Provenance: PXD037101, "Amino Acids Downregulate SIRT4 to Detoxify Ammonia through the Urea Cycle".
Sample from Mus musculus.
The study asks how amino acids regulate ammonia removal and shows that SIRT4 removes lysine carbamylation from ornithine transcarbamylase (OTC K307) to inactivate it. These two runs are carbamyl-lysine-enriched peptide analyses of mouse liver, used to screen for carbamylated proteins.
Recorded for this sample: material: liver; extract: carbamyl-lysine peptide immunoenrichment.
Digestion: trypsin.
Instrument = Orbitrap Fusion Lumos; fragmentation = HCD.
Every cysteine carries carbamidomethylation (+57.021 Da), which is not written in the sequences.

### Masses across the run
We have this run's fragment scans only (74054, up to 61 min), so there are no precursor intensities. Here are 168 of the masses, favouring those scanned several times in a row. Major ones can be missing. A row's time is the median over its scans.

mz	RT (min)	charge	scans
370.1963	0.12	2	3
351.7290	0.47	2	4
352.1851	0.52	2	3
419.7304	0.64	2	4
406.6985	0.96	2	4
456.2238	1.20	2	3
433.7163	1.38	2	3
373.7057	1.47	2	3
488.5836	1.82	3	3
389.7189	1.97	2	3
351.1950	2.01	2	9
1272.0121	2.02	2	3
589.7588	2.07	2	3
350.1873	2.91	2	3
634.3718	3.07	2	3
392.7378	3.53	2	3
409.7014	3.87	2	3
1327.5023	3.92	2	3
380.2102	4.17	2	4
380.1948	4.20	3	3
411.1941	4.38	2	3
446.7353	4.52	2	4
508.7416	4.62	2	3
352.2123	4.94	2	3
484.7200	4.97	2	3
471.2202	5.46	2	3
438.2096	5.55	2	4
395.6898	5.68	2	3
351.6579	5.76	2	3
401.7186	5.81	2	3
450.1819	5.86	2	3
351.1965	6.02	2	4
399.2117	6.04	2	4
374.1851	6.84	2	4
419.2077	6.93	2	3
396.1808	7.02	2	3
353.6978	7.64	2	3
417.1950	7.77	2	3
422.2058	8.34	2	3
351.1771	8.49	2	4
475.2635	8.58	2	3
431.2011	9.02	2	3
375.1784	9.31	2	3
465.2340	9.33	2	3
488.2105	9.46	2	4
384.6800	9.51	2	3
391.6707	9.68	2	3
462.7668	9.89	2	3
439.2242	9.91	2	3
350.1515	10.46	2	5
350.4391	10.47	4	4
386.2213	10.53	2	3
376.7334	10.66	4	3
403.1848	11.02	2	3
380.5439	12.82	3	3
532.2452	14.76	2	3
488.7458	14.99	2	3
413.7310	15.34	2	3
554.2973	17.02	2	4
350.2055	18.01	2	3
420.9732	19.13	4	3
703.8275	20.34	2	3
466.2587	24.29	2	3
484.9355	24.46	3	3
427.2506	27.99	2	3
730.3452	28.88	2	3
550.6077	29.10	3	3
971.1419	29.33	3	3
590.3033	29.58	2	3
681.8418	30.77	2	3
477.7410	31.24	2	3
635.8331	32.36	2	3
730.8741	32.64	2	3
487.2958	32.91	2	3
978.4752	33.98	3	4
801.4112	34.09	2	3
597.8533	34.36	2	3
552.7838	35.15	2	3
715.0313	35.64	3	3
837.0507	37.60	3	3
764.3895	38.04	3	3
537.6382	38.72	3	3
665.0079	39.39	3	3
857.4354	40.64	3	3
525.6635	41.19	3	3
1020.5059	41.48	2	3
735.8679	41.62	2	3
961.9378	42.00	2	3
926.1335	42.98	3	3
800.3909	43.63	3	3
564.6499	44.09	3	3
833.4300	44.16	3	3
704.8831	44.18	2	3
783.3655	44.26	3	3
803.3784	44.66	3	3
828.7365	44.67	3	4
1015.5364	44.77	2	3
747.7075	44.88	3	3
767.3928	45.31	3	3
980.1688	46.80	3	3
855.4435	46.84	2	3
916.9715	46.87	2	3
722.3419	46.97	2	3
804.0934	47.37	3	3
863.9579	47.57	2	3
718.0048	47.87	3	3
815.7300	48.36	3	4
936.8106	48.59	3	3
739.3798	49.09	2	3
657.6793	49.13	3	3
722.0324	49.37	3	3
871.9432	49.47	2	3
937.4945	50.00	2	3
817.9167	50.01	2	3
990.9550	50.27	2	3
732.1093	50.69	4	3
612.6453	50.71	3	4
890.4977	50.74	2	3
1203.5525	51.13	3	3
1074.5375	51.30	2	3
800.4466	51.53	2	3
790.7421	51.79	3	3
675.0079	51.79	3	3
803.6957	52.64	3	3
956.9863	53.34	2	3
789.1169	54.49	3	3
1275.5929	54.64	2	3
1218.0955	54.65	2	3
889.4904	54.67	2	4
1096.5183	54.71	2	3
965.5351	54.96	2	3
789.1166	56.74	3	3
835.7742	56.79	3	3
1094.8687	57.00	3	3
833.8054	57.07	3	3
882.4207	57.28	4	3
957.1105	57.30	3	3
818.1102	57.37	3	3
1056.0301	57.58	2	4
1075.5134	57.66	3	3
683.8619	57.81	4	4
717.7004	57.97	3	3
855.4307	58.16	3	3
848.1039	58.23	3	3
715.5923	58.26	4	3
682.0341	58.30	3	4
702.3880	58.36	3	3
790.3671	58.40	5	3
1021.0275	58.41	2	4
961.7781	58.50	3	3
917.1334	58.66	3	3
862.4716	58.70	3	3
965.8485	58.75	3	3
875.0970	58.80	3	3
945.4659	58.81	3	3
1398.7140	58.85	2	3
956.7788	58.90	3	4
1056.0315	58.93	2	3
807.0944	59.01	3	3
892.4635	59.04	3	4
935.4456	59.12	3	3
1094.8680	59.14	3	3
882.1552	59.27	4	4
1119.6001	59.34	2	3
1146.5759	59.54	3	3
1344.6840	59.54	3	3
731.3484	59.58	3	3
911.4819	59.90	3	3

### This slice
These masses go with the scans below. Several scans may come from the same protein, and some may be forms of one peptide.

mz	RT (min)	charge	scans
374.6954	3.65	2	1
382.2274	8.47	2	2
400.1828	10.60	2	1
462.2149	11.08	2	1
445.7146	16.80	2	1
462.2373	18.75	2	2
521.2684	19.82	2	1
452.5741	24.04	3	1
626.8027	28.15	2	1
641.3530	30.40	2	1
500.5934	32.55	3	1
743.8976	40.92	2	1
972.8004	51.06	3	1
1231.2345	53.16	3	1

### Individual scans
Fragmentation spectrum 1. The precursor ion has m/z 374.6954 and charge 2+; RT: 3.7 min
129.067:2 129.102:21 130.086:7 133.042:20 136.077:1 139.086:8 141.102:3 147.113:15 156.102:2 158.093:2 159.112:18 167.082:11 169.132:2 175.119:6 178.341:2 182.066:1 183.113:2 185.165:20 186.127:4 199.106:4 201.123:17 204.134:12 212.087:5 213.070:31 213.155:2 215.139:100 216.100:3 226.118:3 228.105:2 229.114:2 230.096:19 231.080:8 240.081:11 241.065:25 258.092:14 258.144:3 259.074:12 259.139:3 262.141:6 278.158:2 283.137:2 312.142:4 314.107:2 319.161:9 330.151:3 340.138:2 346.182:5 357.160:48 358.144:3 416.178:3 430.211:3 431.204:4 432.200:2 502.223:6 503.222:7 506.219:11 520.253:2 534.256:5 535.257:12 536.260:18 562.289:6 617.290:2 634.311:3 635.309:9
Ranking:
- TLQSGDK (confidence 0.85)
Marked peaks:
215.139	b2
129.102	y1-H2O
147.113	y1
319.161	y3
130.086	y1-NH3
262.141	y2
534.256	y5

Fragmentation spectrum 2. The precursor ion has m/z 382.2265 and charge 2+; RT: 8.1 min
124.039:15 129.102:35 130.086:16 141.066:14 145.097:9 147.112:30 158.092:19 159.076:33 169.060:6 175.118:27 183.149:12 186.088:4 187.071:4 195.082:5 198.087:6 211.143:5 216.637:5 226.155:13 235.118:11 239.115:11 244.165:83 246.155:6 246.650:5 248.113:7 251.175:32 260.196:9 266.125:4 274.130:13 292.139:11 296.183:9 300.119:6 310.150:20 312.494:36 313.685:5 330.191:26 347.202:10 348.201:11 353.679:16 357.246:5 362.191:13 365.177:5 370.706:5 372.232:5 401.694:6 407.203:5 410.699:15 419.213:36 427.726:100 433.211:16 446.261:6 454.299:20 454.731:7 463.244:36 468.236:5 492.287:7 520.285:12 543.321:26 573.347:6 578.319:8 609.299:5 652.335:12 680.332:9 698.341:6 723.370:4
Ranking:
- ATHPLPK (confidence 0.99)
Marked peaks:
244.165	y2
129.102	y1-H2O
147.112	y1
454.299	y4
310.150	b3
130.086	y1-NH3
226.155	y2-H2O
520.285	b5
292.139	b3-H2O
348.201	internal HPL
296.183	y5(2+)
145.097	a2
407.203	b4
357.246	y3

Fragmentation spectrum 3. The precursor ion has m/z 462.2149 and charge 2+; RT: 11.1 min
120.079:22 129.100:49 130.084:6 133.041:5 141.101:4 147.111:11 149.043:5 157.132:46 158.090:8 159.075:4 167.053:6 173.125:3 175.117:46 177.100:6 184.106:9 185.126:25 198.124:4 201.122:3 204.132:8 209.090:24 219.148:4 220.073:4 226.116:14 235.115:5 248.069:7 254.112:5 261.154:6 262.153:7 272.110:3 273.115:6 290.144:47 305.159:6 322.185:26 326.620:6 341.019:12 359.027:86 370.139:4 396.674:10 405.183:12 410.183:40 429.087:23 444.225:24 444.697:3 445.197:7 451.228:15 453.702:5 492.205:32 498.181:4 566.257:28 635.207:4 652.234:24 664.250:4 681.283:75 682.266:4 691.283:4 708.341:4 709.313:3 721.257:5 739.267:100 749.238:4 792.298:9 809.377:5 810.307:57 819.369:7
Ranking:
- NKDDEFR (confidence 0.99)
Marked peaks:
681.283	y5
175.117	y1
566.257	y4
322.185	y2
120.079	imm. F
451.228	y3
226.116	b2-NH3
396.674	y6-NH3(2+)
158.090	y1-NH3
305.159	y2-NH3
809.377	y6
453.702	prec-NH3(2+)
664.250	y5-NH3
Another precursor seems to contribute: LASCSDDR/2 at m/z 462.20, with b2 185.126, y2 290.144, y4 492.205, y5 652.234, y6 739.267, y7 810.307

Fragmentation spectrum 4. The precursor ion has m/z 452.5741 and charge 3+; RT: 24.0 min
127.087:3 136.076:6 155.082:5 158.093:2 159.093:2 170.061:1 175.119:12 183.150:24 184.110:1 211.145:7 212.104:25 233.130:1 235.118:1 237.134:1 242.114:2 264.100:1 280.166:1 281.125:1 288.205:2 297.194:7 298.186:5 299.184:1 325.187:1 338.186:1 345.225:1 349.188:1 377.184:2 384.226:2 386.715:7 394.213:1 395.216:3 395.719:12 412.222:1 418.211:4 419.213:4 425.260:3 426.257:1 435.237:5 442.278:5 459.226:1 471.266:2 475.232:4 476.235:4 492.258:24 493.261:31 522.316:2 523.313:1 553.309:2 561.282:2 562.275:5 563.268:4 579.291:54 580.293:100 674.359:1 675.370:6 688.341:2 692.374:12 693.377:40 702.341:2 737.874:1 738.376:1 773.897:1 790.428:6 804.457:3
Ranking:
- WKEVQDQPGLR (confidence 0.90)
Marked peaks:
175.119	y1
442.278	y4
288.205	y2
553.309	y5-NH3
158.093	b2(2+)
159.093	imm. W
345.225	y3
Another precursor seems to contribute: GGPLSGPYR/2 at m/z 452.24, with b3 212.104, b4 325.187, b5 412.222, y3 435.237, y4 492.258, y5 579.291, y6 692.374

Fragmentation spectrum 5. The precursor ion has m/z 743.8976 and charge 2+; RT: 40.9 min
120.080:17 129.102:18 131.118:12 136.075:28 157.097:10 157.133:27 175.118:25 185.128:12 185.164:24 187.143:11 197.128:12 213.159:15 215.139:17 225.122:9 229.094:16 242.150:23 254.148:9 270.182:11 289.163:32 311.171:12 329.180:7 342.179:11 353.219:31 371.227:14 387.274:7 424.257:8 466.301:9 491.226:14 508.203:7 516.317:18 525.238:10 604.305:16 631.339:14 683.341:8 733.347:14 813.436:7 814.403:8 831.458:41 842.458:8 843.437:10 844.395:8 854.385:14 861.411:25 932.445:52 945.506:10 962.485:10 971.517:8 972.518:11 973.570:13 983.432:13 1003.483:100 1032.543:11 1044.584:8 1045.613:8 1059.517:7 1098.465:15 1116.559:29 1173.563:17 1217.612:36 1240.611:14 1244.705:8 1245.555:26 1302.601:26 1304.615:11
Ranking:
- GVITIAAQELSDNR (confidence 0.99)
Marked peaks:
1003.483	y9
932.445	y8
1217.612	y11
289.163	y2
353.219	b4-H2O
1116.559	y10
157.133	internal IA-CO
861.411	y7
175.118	y1
185.164	internal VI-CO
129.102	a2
215.139	internal IT
604.305	y5
213.159	internal VI
733.347	y6
491.226	y4
371.227	b4
197.128	internal IT-H2O
185.128	internal IA
187.143	internal IT-CO
270.182	b3
157.097	b2
466.301	b5-H2O
844.395	y7-NH3

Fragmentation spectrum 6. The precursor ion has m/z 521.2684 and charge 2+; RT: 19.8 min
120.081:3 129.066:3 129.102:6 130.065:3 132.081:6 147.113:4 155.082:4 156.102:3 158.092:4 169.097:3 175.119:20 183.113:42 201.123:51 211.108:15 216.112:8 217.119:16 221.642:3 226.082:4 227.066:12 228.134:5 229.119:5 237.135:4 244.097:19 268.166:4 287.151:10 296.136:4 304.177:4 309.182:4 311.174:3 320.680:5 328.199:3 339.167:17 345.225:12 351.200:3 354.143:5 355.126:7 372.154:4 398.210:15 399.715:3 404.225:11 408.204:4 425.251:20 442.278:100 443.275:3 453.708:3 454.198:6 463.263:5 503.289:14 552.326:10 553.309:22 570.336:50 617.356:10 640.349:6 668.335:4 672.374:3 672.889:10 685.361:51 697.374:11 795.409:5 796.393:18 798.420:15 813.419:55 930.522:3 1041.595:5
Against scan 4, the neutral mass is about 314.18 Da lighter. Recurring here: that scan's y1, y3 and y4.
Ranking:
- EVQDQPGLR (confidence 0.99)
Marked peaks:
442.278	y4
813.419	y7
685.361	y6
201.123	a2
570.336	y5
553.309	y5-NH3
425.251	y4-NH3
175.119	y1
796.393	y7-NH3
339.167	b3-H2O
211.108	b2-H2O
398.210	y7-H2O(2+)
345.225	y3
454.198	b4-H2O
795.409	y7-H2O
228.134	internal VQ
229.119	b2
668.335	y6-NH3
372.154	internal QDQ
155.082	internal PG
158.092	y1-NH3
268.166	internal PGL
221.642	y4(2+)
328.199	y3-NH3

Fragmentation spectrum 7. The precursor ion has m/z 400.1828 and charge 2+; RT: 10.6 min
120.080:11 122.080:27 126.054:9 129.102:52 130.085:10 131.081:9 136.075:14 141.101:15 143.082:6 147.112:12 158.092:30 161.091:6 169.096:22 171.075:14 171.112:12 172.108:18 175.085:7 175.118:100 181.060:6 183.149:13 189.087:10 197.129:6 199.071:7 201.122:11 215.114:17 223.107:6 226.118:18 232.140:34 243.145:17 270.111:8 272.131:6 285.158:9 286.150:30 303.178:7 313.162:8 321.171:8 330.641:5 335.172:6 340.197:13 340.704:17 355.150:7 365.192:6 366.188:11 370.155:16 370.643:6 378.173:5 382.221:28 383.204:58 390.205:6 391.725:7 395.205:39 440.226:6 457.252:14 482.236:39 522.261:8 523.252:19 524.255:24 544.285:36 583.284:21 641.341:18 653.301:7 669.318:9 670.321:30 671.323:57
Ranking:
- ESTSYGR (confidence 0.99)
Marked peaks:
175.118	y1
395.205	y3
482.236	y4
232.140	y2
670.321	y6
158.092	y1-NH3
583.284	y5
215.114	y2-NH3
136.075	imm. Y
189.087	a2
199.071	b2-H2O
378.173	y3-NH3

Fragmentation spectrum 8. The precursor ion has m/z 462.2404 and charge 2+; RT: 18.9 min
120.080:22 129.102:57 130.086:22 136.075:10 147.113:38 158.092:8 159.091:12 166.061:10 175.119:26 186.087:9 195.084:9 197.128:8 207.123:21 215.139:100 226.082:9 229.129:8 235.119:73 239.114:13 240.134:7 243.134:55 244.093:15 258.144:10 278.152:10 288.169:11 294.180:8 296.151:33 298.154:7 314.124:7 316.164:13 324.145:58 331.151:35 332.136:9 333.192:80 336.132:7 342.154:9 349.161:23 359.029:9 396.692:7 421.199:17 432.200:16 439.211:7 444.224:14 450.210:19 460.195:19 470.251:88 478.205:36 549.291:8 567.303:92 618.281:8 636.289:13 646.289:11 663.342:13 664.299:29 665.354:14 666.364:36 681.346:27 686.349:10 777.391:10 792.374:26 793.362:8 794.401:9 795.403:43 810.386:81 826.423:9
Ranking:
- IENPHWK (confidence 0.99)
Marked peaks:
215.139	a2
567.303	y4
470.251	y3
810.386	y6
333.192	y2
235.119	internal PH
324.145	internal HW
129.102	y1-H2O
243.134	b2
147.113	y1
478.205	internal ENPH
296.151	b5(2+)
681.346	y5
792.374	y6-H2O
349.161	internal NPH
130.086	y1-NH3
207.123	internal PH-CO
421.199	internal PHW
244.093	internal EN
316.164	y2-NH3
159.091	imm. W
226.082	internal EN-H2O
793.362	y6-NH3
549.291	y4-H2O
396.692	y6-H2O(2+)

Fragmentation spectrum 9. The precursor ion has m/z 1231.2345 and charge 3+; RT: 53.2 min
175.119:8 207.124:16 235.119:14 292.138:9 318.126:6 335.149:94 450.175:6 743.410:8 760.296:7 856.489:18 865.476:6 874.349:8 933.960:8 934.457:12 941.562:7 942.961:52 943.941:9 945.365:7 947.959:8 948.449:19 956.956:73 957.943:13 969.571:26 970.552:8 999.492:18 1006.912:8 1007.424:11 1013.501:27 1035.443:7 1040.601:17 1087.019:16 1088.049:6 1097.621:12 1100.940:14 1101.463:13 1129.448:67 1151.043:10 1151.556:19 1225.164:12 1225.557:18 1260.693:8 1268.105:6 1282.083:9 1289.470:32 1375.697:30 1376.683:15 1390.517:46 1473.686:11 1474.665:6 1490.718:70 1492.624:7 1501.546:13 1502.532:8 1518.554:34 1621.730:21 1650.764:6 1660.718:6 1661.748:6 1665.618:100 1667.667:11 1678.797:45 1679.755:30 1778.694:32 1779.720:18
Ranking:
- RPYGVGLLIAGYDDMGPHIFQ[Deamidated]TCPSANYFDCR (confidence 0.90)
Marked peaks:
335.149	y2
956.956	b18(2+)
1490.718	b14
1129.448	y9
1390.517	y11
1678.797	b16
1289.470	y10
1375.697	b13
1013.501	b19(2+)
969.571	b9
1621.730	b29(2+)
948.449	b18-NH3(2+)
1151.556	b21(2+)
856.489	b8
1225.557	prec-NH3(3+)
1779.720	y14
1040.601	b10
1087.019	b20(2+)
1101.463	y18(2+)
1501.546	y12-H2O
1097.621	b11
1007.424	y16(2+)
1282.083	b23(2+)
292.138	internal GPH
947.959	b18-H2O(2+)
175.119	y1
1502.532	y12-NH3
874.349	y6
743.410	b7
1260.693	b12
760.296	y5
945.365	y7
1661.748	b16-NH3
450.175	y3
318.126	y2-NH3

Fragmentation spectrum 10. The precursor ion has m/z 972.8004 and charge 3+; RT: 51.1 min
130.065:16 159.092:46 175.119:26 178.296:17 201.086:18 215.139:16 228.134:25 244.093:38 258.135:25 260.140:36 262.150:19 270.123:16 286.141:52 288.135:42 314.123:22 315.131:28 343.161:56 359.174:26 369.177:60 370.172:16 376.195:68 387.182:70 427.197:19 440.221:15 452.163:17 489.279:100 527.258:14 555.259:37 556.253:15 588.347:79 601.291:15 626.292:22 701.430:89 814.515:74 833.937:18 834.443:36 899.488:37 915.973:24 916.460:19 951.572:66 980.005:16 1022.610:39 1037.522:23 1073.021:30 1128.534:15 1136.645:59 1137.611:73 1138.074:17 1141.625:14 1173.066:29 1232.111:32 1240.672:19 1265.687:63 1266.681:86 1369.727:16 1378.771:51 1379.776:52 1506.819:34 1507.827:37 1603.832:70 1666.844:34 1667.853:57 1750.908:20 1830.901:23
Ranking:
- DGLTWAEADQYCQLENAHLLVINSR (confidence 0.99)
Marked peaks:
489.279	y4
701.430	y6
1266.681	y11 M+1
588.347	y5
814.515	y7
387.182	b4
376.195	y3
951.572	y8
1265.687	y11
369.177	b4-H2O
1136.645	y10
1667.853	y14 M+1
286.141	b3
1379.776	y12 M+1
1378.771	y12
159.092	imm. W
288.135	internal TW
1022.610	y9
244.093	internal DQ
555.259	b5-H2O
1507.827	y13 M+1
260.140	internal TW-CO
834.443	y14(2+) M+1
1666.844	y14
1506.819	y13
315.131	internal ADQ
359.174	y3-NH3
175.119	y1
228.134	internal IN
626.292	b6-H2O
262.150	y2
833.937	y14(2+)
201.086	internal AE
270.123	internal TW-H2O
215.139	internal LT
1128.534	y19-NH3(2+)

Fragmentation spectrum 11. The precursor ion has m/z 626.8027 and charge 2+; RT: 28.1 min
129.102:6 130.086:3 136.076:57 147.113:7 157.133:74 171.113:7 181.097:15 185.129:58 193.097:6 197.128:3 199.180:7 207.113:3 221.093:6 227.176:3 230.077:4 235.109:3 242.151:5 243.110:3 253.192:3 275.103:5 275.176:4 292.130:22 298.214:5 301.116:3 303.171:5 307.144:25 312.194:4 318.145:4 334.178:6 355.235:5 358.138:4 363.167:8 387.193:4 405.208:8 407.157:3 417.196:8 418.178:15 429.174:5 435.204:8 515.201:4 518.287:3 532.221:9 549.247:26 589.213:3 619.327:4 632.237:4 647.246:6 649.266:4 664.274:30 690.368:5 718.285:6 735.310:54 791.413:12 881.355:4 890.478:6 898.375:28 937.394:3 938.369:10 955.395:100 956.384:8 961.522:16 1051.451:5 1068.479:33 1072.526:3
Ranking:
- ALLGYADNQCK (confidence 0.99)
Marked peaks:
955.395	y8
157.133	a2
185.129	b2
136.076	imm. Y
735.310	y6
1068.479	y9
664.274	y5
898.375	y7
549.247	y4
307.144	y2
292.130	internal GYA
418.178	y3-NH3
938.369	y8-NH3
532.221	y4-NH3
417.196	y3-H2O
435.204	y3
199.180	internal LL-CO
147.113	y1
171.113	internal LG
193.097	internal GY-CO
334.178	internal LGY
718.285	y6-NH3
221.093	internal GY
647.246	y5-NH3
129.102	y1-H2O
1051.451	y9-NH3
429.174	internal ADNQ
355.235	b4
298.214	b3
358.138	internal DNQ
881.355	y7-NH3
230.077	internal DN
130.086	y1-NH3
243.110	internal NQ
235.109	internal YA
227.176	internal LL
937.394	y8-H2O
207.113	internal YA-CO
407.157	internal GYAD
301.116	internal ADN

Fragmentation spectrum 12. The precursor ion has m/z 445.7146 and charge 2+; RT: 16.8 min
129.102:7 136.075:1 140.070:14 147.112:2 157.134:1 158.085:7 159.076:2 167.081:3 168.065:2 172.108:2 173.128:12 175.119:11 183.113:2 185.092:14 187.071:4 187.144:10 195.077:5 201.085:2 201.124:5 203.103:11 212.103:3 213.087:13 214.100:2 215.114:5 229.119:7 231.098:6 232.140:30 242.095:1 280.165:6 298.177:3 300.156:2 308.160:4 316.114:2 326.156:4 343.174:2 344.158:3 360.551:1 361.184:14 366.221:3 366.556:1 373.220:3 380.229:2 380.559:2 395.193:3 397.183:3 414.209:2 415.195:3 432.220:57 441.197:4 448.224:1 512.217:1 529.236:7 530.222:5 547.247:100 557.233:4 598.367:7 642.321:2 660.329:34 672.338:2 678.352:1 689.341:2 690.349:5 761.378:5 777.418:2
Ranking:
- ETIDAEGR (confidence 0.99)
Marked peaks:
547.247	y5
432.220	y4
660.329	y6
232.140	y2
361.184	y3
213.087	b2-H2O
175.119	y1
203.103	a2
229.119	internal ID
529.236	y5-H2O
231.098	b2
215.114	y2-NH3
530.222	y5-NH3
761.378	y7
201.124	internal ID-CO
187.071	internal DA
441.197	b4-H2O
415.195	y4-NH3
344.158	y3-NH3
316.114	internal DAE
159.076	internal DA-CO
343.174	y3-H2O
642.321	y6-H2O
300.156	internal IDA
201.085	internal AE
414.209	y4-H2O

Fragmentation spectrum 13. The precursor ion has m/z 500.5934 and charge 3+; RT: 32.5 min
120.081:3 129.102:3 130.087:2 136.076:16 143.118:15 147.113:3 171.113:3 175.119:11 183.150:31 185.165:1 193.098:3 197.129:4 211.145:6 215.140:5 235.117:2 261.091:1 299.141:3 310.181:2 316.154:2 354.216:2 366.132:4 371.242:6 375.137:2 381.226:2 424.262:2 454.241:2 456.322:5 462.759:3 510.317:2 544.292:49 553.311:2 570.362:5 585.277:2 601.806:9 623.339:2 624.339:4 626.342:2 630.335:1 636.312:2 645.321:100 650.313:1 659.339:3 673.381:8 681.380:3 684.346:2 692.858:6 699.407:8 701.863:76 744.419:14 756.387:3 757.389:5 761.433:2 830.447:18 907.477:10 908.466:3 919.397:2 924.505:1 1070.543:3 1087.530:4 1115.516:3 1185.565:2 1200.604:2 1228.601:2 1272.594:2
Ranking:
- PLSDYYAYRPVR (confidence 0.99)
Marked peaks:
645.321	y10(2+)
701.863	y11(2+)
544.292	y8(2+)
183.150	a2
136.076	imm. Y
744.419	y6-NH3
175.119	y1
907.477	y7-NH3
601.806	y9(2+)
673.381	y5-NH3
371.242	y3
211.145	b2
692.858	y11-H2O(2+)
366.132	internal SDY
197.129	internal PV
462.759	y7(2+)
1070.543	y8-NH3
510.317	y4-NH3
636.312	y10-H2O(2+)
316.154	internal LSD
1185.565	y9-NH3
354.216	y3-NH3
381.226	y6(2+)
454.241	y7-NH3(2+)
924.505	y7

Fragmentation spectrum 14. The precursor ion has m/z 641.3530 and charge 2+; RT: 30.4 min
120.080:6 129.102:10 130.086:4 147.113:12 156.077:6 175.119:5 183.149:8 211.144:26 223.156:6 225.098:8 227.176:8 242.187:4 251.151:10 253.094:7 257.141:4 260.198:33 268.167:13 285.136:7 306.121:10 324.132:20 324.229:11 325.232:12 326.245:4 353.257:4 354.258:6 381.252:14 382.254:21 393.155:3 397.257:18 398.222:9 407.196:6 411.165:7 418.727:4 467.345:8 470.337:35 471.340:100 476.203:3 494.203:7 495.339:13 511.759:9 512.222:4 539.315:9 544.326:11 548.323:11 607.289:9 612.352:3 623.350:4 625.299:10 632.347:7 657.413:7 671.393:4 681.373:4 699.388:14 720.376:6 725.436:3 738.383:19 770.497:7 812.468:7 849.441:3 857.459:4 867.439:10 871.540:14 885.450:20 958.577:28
Ranking:
- ADHSTLLFHLK (confidence 0.99)
Marked peaks:
260.198	y2
958.577	y8
885.450	b8
324.132	b3
738.383	b7
397.257	y3
871.540	y7
147.113	y1
544.326	y4
548.323	y9(2+)
129.102	y1-H2O
306.121	b3-H2O
625.299	b6
867.439	b8-H2O
251.151	internal HL
511.759	b9(2+)
398.222	internal LFH
539.315	y9-H2O(2+)
607.289	b6-H2O
225.098	internal HS
227.176	internal LL
411.165	b4
494.203	b5-H2O
285.136	internal FH
770.497	y6
657.413	y5
253.094	internal DH
632.347	prec-H2O(2+)
720.376	b7-H2O
223.156	internal HL-CO
120.080	imm. F
242.187	y2-H2O
130.086	y1-NH3
257.141	internal FH-CO
857.459	a8
393.155	b4-H2O

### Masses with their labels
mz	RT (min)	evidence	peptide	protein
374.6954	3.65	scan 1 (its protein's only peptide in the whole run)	TLQSGDK	Obscn (rests on one peptide)
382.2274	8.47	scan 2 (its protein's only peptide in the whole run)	ATHPLPK	Gatm (rests on one peptide)
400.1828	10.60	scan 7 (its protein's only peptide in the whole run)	ESTSYGR	Plekha6 (rests on one peptide)
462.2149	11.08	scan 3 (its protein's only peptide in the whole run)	NKDDEFR	Alg11 (rests on one peptide)
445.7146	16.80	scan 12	ETIDAEGR	H6pd
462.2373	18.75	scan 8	IENPHWK	Asgr2
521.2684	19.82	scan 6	EVQDQPGLR	H6pd
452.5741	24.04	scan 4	WKEVQDQPGLR	H6pd
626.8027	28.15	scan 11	ALLGYADNQCK	Glod4
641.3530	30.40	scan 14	ADHSTLLFHLK	Asgr2
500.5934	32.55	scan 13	PLSDYYAYRPVR	H6pd
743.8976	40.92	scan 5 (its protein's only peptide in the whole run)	GVITIAAQELSDNR	Cpne2 (rests on one peptide)
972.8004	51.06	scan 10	DGLTWAEADQYCQLENAHLLVINSR	Asgr2
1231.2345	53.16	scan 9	RPYGVGLLIAGYDDMGPHIFQ[Deamidated]TCPSANYFDCR	Psma1

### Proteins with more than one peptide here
- Scans 4, 6, 12 and 13: 4 peptides of GDH/6PGL endoplasmic bifunctional protein (H6pd, Q8CFX1). These scans cover residues 240-247, 425-435 and 440-451 of its 789 residues.
- Scans 8, 10 and 14: 3 peptides of Asialoglycoprotein receptor 2 (Asgr2, P24721). These scans cover residues 35-41, 136-146 and 187-211 of its 301 residues.